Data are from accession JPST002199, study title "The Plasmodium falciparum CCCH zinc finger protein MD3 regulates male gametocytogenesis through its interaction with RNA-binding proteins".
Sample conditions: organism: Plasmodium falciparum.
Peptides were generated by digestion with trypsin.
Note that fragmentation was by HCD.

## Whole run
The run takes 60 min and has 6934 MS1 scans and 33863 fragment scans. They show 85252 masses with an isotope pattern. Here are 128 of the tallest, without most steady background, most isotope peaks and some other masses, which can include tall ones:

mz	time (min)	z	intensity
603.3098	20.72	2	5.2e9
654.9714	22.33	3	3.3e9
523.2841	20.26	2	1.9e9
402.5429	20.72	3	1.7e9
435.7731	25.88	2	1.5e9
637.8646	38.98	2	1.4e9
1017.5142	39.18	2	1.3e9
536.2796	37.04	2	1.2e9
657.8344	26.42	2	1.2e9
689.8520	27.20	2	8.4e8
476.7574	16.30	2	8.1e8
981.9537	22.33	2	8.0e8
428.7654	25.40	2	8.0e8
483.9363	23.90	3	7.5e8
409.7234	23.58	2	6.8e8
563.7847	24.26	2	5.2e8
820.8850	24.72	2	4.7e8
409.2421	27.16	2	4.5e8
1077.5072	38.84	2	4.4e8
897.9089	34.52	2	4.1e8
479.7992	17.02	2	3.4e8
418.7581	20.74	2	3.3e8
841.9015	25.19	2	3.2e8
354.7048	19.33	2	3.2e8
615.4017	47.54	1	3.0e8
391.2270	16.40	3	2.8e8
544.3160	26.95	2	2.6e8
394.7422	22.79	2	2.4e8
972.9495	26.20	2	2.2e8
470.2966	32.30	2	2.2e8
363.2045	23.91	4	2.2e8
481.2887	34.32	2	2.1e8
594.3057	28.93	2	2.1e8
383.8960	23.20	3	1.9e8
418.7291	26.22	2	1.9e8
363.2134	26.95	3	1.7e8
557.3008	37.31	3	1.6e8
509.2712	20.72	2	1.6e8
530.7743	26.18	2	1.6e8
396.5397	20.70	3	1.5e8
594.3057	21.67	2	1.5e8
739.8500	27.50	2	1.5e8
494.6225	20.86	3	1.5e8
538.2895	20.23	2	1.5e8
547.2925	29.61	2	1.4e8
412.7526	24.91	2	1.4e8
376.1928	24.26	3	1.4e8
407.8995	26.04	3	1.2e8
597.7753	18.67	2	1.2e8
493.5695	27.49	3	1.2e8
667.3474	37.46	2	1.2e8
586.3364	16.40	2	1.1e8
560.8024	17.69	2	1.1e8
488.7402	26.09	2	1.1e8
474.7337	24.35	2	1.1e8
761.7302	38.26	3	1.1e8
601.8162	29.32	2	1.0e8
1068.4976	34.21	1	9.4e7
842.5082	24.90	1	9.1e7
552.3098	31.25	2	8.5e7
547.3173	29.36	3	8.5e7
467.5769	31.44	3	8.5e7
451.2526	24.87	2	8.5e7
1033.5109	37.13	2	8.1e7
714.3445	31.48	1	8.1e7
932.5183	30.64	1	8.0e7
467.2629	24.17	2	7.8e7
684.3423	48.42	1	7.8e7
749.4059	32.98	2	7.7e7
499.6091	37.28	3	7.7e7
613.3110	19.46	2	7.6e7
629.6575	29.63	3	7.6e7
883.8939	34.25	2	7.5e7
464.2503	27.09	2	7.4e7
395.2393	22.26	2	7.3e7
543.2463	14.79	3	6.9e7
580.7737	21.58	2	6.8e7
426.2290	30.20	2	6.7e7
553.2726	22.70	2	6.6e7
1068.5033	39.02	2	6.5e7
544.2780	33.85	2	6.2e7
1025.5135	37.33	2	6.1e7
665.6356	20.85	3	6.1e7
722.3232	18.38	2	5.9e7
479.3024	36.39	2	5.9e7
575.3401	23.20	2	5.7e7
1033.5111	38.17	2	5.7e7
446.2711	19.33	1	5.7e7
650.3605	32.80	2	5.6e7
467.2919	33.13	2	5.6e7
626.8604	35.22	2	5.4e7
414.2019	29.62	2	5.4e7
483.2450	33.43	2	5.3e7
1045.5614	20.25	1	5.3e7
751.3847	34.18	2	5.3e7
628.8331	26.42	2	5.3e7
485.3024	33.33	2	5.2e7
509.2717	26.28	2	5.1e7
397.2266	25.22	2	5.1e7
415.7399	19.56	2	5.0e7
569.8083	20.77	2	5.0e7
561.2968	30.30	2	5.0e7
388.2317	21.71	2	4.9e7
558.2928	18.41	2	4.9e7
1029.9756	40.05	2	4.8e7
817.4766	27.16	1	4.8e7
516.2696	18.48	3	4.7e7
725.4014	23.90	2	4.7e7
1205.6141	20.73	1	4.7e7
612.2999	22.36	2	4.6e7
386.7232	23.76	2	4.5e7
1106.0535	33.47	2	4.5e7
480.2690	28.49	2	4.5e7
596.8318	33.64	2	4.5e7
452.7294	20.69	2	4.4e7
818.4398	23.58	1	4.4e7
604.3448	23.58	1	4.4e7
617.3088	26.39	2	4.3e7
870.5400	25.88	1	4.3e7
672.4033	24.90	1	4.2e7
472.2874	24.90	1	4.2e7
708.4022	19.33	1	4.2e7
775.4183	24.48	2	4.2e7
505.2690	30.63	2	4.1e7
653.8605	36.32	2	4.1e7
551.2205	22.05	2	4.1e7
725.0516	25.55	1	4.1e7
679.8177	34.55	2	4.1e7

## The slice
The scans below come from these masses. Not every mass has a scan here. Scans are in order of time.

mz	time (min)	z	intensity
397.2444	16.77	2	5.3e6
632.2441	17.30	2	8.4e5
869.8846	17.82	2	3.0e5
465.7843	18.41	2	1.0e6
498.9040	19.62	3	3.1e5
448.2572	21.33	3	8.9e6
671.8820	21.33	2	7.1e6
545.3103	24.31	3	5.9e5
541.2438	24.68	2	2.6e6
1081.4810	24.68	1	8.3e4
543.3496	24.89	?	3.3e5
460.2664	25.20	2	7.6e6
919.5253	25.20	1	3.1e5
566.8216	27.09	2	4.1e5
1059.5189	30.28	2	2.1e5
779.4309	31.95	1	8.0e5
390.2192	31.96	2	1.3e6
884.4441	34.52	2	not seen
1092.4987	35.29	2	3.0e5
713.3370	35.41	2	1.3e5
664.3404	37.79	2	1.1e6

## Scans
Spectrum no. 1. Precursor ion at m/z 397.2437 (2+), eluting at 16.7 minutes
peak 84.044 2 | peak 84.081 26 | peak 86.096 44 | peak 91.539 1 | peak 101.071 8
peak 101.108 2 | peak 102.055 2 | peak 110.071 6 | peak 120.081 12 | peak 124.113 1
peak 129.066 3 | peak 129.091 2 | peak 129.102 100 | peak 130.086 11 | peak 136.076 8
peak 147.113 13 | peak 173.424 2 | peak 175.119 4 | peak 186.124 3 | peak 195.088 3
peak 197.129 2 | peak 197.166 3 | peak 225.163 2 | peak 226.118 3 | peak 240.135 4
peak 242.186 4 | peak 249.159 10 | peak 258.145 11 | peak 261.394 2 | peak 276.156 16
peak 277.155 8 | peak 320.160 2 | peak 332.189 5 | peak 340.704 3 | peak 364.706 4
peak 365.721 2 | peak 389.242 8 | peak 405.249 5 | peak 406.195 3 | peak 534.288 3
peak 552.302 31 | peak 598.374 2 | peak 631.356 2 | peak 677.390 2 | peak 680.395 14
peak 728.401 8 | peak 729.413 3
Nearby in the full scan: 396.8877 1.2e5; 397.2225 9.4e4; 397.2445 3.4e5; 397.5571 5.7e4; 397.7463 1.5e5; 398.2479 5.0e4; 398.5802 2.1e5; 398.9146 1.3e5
Marked peaks:
y1 +K	147.113
y6	680.395
y6++	340.704
b2 +LY	277.155
b5 +GSI	534.288
y1-H2O	129.102
y1-NH3	130.086
y2-H2O	242.186
y6-NH3++	332.189
a2	249.159
int. GSI-H2O	240.135
int. GSI	258.145
imm. K-NH3	84.081
imm. L/I	86.096
imm. K	101.108
imm. Y	136.076
Suggested sequence: LYGSILK, probability 25%; alternatively KLYLVSA, probability 20%; alternatively something unlisted, probability 55%

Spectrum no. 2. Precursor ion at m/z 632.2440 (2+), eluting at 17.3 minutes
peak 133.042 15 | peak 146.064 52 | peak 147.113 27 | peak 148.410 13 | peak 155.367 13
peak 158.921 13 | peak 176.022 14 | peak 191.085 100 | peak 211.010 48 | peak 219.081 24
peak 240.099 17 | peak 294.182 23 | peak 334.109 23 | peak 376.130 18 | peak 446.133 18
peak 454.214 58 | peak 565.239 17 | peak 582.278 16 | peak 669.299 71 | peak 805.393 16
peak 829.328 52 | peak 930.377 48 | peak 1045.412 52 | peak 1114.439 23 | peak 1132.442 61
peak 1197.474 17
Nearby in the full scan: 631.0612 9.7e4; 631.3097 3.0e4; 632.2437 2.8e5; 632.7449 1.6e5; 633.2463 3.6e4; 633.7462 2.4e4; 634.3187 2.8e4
Marked peaks:
y1 +K	147.113
y2 +F	294.182
y3 +C(+57.02)	454.214
y4 +Q	582.278
y5 +S	669.299
y6 +C(+57.02)	829.328
y7 +T	930.377
y8 +D	1045.412
y9 +S	1132.442
b2 +MS	219.081
b3 +D	334.109
y4-NH3	565.239
y9-H2O	1114.439
a2	191.085
int. C(+57.02)SQ	376.130
imm. C(cam)	133.042
Suggested sequence: MSDTC(+57.02)SQC(+57.02)FK, probability 99%

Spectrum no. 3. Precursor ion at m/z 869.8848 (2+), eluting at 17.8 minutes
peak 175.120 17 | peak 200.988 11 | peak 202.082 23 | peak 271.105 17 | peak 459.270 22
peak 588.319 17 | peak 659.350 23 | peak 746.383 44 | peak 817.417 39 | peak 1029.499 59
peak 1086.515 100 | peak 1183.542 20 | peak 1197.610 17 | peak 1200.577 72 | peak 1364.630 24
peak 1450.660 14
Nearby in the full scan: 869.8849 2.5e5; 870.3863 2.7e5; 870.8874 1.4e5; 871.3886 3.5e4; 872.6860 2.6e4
Marked peaks:
y1 +R	175.120
y4 +GVQ	459.270
y5 +E	588.319
y6 +A	659.350
y7 +S	746.383
y8 +A	817.417
y10 +PD	1029.499
y11 +G	1086.515
y12 +N	1200.577
y14 +SY	1450.660
b2 +SN	202.082
y12-NH3	1183.542
b3-H2O	271.105
Suggested sequence: SNSSYNGPDASAEGVQR, probability 99%

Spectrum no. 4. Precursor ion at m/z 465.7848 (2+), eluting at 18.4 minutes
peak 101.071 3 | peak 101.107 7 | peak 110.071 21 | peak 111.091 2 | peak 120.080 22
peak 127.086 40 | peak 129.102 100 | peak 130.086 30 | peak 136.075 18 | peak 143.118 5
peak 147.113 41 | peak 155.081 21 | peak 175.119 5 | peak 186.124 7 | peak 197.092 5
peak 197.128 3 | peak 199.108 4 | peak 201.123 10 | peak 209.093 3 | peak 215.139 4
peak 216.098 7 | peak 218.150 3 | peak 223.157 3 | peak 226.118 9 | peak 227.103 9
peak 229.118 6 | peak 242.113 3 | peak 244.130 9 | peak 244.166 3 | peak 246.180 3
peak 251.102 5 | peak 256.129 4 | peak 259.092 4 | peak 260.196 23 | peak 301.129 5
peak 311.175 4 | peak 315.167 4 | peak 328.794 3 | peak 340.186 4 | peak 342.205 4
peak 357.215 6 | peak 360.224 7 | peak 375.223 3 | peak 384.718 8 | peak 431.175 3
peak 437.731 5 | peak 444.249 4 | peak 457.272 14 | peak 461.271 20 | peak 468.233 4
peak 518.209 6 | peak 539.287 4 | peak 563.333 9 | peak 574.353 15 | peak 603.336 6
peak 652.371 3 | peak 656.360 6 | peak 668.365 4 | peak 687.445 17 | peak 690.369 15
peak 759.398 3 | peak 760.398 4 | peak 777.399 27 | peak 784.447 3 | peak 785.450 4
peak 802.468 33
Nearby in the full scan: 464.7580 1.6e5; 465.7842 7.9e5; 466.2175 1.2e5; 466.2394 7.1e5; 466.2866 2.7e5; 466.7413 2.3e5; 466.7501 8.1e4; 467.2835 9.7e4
Marked peaks:
y1 +K	147.113
y2 +V	246.180
y3 +N	360.224
y4 +T	461.271
y5 +I	574.353
y6 +I	687.445
y7 +D	802.468
b2 +KD	244.130
b3 +I	357.215
b7	784.447
y1-H2O	129.102
y1-NH3	130.086
y4-NH3	444.249
y7-NH3	785.450
b2-H2O	226.118
b2-NH3	227.103
b3-NH3	340.186
b6-NH3	668.365
a1	101.107
p-NH3++	457.272
int. TNV	315.167
int. DII	342.205
Suggested sequence: KDIITNVK, probability 99%

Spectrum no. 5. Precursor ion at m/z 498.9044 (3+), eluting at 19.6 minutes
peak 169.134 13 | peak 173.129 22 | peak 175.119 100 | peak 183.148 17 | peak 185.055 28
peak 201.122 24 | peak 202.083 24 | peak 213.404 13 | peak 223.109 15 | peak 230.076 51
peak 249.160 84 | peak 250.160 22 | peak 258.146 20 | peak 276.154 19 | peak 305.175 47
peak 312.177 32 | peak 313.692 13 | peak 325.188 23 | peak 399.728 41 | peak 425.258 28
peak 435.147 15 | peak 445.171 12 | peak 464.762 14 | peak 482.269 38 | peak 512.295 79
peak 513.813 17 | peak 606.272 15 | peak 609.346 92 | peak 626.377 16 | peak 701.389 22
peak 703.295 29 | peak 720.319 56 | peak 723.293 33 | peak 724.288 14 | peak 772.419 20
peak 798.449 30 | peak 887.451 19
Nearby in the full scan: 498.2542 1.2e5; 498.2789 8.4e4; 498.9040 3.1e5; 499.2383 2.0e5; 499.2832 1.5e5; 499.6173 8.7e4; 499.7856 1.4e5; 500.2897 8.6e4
Marked peaks:
y1 +R	175.119
y2 +H	312.177
y3 +L	425.258
y4 +S	512.295
y5 +P	609.346
y5++	305.175
y6 +Y	772.419
y7 +D	887.451
b2 +DN	230.076
b6	723.293
a2	202.083
int. SL-CO	173.129
int. SL	201.122
Suggested sequence: DNSYKDYPSLHR, probability 99%

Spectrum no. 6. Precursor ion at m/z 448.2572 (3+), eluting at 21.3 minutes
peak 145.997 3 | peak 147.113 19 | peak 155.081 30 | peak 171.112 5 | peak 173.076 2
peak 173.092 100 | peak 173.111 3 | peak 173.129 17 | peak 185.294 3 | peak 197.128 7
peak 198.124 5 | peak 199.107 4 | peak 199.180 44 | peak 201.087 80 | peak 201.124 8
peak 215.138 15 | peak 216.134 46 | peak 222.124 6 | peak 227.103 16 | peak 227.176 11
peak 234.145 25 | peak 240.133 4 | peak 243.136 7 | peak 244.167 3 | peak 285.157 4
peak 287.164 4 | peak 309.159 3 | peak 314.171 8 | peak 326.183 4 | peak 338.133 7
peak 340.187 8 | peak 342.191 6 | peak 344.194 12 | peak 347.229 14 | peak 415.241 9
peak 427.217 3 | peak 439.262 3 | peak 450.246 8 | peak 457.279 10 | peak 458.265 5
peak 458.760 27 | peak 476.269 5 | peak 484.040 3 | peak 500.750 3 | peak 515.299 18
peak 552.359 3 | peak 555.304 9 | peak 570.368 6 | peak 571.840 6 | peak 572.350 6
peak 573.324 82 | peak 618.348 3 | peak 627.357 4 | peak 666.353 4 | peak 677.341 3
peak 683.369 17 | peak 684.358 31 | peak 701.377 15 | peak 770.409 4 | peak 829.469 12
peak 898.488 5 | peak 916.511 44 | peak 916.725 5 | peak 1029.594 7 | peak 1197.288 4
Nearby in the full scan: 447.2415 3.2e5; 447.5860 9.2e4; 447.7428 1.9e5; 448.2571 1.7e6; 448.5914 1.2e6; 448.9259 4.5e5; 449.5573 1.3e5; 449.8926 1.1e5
Marked peaks:
y1 +K	147.113
y2 +S	234.145
y3 +L	347.229
y4 +E	476.269
y5 +P	573.324
y5++	287.164
y6 +Q	701.377
y7 +K	829.469
y7++	415.241
y8 +S	916.511
y8++	458.760
y9 +I	1029.594
y9++	515.299
y10++ +I	571.840
b2 +AE	201.087
b3 +I	314.171
y2-H2O	216.134
y4-H2O	458.265
y6-H2O	683.369
y6-NH3	684.358
y6-H2O++	342.191
y8-H2O	898.488
y8-NH3++	450.246
y11-H2O++	627.357
a2	173.092
int. IS-CO	173.129
int. PE-CO	199.107
int. II-CO	199.180
int. IS	201.124
int. EI-CO	215.138
int. PE	227.103
int. II	227.176
int. EI	243.136
int. SKQ-H2O	326.183
int. PEL	340.187
int. SKQ	344.194
int. PELS	427.217
int. ISKQ	457.279
Suggested sequence: AEIISKQPELSK, probability 99%

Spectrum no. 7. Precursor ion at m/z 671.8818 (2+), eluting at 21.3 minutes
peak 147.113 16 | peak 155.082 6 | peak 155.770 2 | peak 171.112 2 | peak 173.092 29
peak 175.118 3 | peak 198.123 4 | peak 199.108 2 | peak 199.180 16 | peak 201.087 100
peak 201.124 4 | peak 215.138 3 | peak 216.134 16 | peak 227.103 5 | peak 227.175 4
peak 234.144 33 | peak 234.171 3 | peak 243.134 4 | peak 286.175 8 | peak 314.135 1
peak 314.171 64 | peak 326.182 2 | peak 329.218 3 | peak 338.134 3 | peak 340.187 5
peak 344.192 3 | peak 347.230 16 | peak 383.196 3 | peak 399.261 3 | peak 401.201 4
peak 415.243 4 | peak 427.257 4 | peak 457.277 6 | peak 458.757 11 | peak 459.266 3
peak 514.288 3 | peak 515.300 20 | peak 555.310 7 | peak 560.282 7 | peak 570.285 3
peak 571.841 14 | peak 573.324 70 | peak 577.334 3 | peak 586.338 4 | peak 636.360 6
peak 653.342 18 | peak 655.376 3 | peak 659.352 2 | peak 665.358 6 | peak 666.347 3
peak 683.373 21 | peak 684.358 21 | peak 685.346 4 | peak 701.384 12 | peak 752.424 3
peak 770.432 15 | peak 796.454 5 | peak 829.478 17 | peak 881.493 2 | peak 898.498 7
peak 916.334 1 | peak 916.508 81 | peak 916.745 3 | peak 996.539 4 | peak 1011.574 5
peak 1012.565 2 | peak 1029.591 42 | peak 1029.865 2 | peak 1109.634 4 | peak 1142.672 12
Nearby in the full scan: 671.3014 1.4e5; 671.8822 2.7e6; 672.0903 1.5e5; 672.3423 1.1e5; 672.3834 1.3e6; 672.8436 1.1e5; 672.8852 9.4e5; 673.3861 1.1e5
Same neutral mass as scan 6, at another charge and at about the same time. The peaks in common include that scan's y6, y7, y7++, y8, y8++, y9, y9++ and y10++.
Marked peaks:
y1 +K	147.113
y2 +S	234.144
y3 +L	347.230
y5 +PE	573.324
y6 +Q	701.384
y7 +K	829.478
y7++	415.243
y8 +S	916.508
y8++	458.757
y9 +I	1029.591
y9++	515.300
y10 +I	1142.672
y10++	571.841
y11++ +E	636.360
b2 +AE	201.087
b3 +I	314.171
b4 +I	427.257
b5 +S	514.288
b7 +KQ	770.432
b9 +PE	996.539
b10 +L	1109.634
b10++	555.310
y2-H2O	216.134
y3-H2O	329.218
y6-H2O	683.373
y6-NH3	684.358
y8-H2O	898.498
y9-H2O	1011.574
y9-NH3	1012.565
b7-H2O	752.424
a2	173.092
a3	286.175
a4	399.261
int. PE-CO	199.108
int. II-CO	199.180
int. IS	201.124
int. EI-CO	215.138
int. PE	227.103
int. II	227.175
int. EI	243.134
int. SKQ-H2O	326.182
int. PEL	340.187
int. SKQ	344.192
int. ISKQ	457.277
Suggested sequence: AEIISKQPELSK, probability 99%

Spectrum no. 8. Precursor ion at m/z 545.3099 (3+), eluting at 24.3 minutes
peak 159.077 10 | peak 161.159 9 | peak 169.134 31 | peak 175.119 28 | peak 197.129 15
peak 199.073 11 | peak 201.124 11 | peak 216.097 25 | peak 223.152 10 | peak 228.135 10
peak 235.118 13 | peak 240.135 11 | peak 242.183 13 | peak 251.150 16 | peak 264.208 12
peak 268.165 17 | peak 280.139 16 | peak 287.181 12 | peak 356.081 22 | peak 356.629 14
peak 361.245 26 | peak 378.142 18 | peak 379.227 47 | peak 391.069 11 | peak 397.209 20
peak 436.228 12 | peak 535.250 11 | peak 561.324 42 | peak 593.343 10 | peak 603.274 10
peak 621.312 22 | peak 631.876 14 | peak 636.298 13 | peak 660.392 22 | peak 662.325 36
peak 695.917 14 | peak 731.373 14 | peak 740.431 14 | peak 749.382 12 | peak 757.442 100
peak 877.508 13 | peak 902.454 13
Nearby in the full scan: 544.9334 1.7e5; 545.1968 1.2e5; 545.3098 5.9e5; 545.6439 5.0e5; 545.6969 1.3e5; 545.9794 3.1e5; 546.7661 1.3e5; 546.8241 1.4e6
Marked peaks:
y3 +TLK	361.245
y5 +AE	561.324
y6 +V	660.392
y7 +P	757.442
y7++	379.227
y11++	631.876
y12++ +K	695.917
b4	535.250
b5 +T	636.298
b6 +L	749.382
b6-H2O	731.373
a2	216.097
int. PV-CO	169.134
int. PV	197.129
int. PVA	268.165
int. PVAE	397.209
Suggested sequence: NEKYTLKPVAETLK, probability 99%

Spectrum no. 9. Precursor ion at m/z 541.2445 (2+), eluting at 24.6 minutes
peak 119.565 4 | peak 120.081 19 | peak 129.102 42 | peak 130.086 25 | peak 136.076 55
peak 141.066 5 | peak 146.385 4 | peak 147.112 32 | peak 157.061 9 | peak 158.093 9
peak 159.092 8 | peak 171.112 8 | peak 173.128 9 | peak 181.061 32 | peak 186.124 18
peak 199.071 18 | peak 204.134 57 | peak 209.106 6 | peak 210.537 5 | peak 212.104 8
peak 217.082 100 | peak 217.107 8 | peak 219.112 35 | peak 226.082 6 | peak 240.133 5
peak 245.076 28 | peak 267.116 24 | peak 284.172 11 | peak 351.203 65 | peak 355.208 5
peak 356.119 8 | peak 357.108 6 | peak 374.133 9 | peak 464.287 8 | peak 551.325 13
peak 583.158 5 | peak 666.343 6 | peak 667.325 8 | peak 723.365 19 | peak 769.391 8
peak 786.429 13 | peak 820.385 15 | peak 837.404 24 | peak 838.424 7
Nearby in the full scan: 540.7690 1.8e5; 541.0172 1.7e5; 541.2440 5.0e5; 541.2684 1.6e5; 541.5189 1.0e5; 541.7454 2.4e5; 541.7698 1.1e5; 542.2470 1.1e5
Marked peaks:
y1 +K	147.112
y2 +G	204.134
y3 +F	351.203
y4 +I	464.287
y5 +S	551.325
y6 +D	666.343
y7 +G	723.365
y8 +N	837.404
b2 +DE	245.076
y1-H2O	129.102
y1-NH3	130.086
y2-H2O	186.124
y8-NH3	820.385
a2	217.082
int. NGDS	374.133
imm. F	120.081
Suggested sequence: DENGDSIFGK, probability 99%

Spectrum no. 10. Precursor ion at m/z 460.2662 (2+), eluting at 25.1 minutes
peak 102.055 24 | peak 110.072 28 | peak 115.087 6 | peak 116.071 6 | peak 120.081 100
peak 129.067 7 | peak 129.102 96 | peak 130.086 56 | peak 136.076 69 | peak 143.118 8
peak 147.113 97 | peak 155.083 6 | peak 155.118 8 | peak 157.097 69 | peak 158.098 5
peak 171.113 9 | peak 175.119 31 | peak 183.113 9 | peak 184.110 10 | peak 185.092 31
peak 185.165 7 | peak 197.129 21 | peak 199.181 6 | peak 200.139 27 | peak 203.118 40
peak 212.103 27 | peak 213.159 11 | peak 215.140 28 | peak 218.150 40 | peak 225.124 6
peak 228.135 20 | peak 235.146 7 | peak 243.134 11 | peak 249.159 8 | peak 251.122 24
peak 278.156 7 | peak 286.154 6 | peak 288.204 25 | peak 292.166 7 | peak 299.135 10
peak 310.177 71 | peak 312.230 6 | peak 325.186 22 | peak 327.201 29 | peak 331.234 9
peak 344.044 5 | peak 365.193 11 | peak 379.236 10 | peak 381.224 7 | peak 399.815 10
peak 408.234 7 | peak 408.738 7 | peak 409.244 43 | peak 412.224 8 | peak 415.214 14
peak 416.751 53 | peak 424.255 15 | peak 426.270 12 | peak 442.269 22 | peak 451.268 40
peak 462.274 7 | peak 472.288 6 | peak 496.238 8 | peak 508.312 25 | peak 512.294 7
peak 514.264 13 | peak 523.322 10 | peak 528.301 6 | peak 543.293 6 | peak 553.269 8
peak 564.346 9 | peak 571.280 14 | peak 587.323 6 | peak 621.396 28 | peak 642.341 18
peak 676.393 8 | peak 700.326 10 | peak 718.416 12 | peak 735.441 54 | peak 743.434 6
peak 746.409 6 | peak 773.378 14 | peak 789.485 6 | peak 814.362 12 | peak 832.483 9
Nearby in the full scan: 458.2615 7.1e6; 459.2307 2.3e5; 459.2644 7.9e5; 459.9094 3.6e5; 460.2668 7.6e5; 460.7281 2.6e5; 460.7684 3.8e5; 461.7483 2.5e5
Marked peaks:
y1 +K	147.113
y2 +Y	310.177
y3 +V	409.244
y4 +V	508.312
y5 +L	621.396
y6 +N	735.441
y7 +P	832.483
y7++	416.751
b2 +SP	185.092
b3 +N	299.135
b4 +L	412.224
y1-H2O	129.102
y1-NH3	130.086
y2-H2O	292.166
y6-NH3	718.416
y7-NH3++	408.234
a2	157.097
int. LVV	312.230
int. PNL	325.186
int. NLV	327.201
int. PNLV	424.255
int. NLVV	426.270
int. PNLVV	523.322
imm. Y	136.076
y7-NH3++ isotope	408.738
Suggested sequence: SPNLVVYK, probability 99%
Looks chimeric with: ERLDGENIYIR, 3+, precursor 459.91. Ions: y1 175.119, y2 288.204, y3 451.268, b4 514.264, b5 571.280, b6 700.326

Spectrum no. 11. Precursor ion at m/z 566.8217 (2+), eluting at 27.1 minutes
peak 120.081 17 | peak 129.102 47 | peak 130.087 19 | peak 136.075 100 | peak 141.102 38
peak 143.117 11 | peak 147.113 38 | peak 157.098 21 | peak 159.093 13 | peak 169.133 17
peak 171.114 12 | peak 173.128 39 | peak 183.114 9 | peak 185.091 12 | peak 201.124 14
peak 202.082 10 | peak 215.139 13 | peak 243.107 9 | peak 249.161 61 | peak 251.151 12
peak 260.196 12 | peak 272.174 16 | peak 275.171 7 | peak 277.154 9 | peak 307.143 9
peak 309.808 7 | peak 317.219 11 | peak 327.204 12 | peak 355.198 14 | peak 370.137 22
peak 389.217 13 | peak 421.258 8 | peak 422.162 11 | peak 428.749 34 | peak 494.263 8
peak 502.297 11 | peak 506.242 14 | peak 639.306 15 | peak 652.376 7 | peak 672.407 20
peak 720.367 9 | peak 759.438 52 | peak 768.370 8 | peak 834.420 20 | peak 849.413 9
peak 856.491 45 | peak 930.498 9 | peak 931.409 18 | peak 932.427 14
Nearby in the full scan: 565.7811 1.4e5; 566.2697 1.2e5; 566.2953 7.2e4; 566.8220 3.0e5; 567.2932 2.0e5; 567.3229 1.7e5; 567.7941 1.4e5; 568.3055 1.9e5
Marked peaks:
y1 +K	147.113
y2 +Q	275.171
y3 +N	389.217
y4 +I	502.297
y6 +GI	672.407
y7 +S	759.438
y8 +P	856.491
y8++	428.749
b2 +LY	277.154
y1-H2O	129.102
y1-NH3	130.087
a2	249.161
int. GI-CO	143.117
int. PS-CO	157.098
int. GI	171.114
int. PS	185.091
int. NQ	243.107
int. PSGI	355.198
imm. Y	136.075
Suggested sequence: LYPSGIINQK, probability 99%

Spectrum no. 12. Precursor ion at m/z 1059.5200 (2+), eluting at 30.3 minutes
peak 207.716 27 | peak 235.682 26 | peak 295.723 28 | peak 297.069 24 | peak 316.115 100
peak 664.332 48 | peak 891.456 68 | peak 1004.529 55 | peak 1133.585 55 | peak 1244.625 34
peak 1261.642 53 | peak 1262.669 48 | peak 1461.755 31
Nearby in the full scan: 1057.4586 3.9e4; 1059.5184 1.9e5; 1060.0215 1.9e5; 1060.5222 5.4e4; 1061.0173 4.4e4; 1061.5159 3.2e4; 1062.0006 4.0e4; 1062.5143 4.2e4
Marked peaks:
y6	664.332
y8 +NI	891.456
y10 +EL	1133.585
y11 +Q	1261.642
y13 +SI	1461.755
b3 +AED	316.115
y11-NH3	1244.625
Suggested sequence: AEDLNNSIQELNINNTSTK, probability 90%

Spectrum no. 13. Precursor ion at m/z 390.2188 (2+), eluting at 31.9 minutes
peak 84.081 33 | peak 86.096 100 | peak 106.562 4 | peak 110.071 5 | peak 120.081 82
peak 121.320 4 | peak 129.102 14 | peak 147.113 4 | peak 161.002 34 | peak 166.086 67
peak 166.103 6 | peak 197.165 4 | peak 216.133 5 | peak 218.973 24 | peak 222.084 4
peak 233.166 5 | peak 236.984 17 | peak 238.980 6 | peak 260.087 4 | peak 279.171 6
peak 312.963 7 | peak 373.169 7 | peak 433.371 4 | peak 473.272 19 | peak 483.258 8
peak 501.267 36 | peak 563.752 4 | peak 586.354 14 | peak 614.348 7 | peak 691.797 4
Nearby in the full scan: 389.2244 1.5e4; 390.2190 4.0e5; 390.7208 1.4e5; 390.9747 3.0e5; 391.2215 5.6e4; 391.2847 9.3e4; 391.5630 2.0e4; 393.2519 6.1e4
Marked peaks:
y1 +F	166.086
y2 +I	279.171
b2 +KS	216.133
b5 +DGI	501.267
b6 +I	614.348
b5-H2O	483.258
a5	473.272
a6	586.354
int. SDG	260.087
int. SDGI	373.169
imm. K-NH3	84.081
imm. L/I	86.096
imm. F	120.081
Suggested sequence: KSDGIIF, probability 90%

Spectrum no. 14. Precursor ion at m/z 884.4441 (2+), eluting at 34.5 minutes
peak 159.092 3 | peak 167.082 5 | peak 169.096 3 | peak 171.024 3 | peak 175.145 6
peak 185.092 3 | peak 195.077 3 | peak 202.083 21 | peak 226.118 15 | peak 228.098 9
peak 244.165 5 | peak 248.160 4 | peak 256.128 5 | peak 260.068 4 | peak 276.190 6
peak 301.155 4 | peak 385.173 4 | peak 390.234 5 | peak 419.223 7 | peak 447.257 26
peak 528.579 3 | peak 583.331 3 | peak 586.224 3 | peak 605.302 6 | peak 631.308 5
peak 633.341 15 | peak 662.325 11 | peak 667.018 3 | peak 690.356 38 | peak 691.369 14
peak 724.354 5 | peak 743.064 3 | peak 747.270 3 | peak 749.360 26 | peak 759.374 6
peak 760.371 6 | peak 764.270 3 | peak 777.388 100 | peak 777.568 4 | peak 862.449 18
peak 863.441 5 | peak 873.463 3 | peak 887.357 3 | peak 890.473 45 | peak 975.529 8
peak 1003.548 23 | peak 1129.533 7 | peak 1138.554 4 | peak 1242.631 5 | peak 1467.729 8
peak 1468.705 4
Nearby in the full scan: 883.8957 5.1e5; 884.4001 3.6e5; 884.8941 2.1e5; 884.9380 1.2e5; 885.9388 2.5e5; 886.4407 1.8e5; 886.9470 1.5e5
Marked peaks:
y2 +PK	244.165
y6	724.354
y7++ +I	419.223
y9 +YE	1129.533
y10 +I	1242.631
y12 +PQ	1467.729
b2 +SN	202.083
b3 +V	301.155
Suggested sequence: SNVPQIYEIYDTTPK, probability 75%; alternatively something unlisted, probability 25%

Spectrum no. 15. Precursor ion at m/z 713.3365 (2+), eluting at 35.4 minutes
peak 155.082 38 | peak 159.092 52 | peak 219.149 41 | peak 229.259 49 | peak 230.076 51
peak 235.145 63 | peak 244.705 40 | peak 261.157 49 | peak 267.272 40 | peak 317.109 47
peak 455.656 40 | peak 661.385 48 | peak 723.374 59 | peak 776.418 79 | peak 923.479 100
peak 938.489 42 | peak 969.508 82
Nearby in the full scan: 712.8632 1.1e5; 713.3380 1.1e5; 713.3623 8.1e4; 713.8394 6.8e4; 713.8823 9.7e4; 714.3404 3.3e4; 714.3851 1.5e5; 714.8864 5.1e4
Marked peaks:
y2 +NK	261.157
y6	661.385
y7 +D	776.418
y8 +F	923.479
b2 +DN	230.076
b3 +S	317.109
imm. W	159.092
Suggested sequence: DNSWFDVSTINK, probability 99%

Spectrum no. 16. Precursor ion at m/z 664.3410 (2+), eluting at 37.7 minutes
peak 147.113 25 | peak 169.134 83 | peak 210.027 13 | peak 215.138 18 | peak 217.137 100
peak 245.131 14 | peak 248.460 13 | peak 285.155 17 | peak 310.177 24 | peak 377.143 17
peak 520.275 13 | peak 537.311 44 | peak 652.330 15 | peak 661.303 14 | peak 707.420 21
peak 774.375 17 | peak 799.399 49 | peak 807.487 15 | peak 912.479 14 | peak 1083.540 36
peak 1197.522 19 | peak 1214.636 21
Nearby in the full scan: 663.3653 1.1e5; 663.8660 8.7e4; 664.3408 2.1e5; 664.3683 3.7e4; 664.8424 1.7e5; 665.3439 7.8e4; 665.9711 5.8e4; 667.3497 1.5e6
Marked peaks:
y1 +K	147.113
y2 +Y	310.177
y4 +NI	537.311
y5 +D	652.330
y6 +F	799.399
y7 +I	912.479
y9 +NG	1083.540
b2 +IM	245.131
y4-NH3	520.275
a2	217.137
int. NGI	285.155
int. FDN	377.143
Suggested sequence: IMNGIFDNIYK, probability 99%

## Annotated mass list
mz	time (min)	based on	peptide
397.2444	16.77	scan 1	LYGSILK (only a guess)
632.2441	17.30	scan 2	MSDTC(+57.02)SQC(+57.02)FK
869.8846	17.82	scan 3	SNSSYNGPDASAEGVQR
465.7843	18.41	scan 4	KDIITNVK
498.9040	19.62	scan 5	DNSYKDYPSLHR
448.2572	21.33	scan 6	AEIISKQPELSK
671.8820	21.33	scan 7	AEIISKQPELSK
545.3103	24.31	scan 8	NEKYTLKPVAETLK
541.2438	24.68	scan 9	DENGDSIFGK
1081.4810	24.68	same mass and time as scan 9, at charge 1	DENGDSIFGK
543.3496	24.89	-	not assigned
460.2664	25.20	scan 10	SPNLVVYK
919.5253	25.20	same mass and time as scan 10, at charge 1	SPNLVVYK
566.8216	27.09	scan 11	LYPSGIINQK
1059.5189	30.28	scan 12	AEDLNNSIQELNINNTSTK
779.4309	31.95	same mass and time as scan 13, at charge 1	KSDGIIF
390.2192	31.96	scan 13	KSDGIIF
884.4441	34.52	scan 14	SNVPQIYEIYDTTPK (uncertain)
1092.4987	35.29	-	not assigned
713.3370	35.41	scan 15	DNSWFDVSTINK
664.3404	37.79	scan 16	IMNGIFDNIYK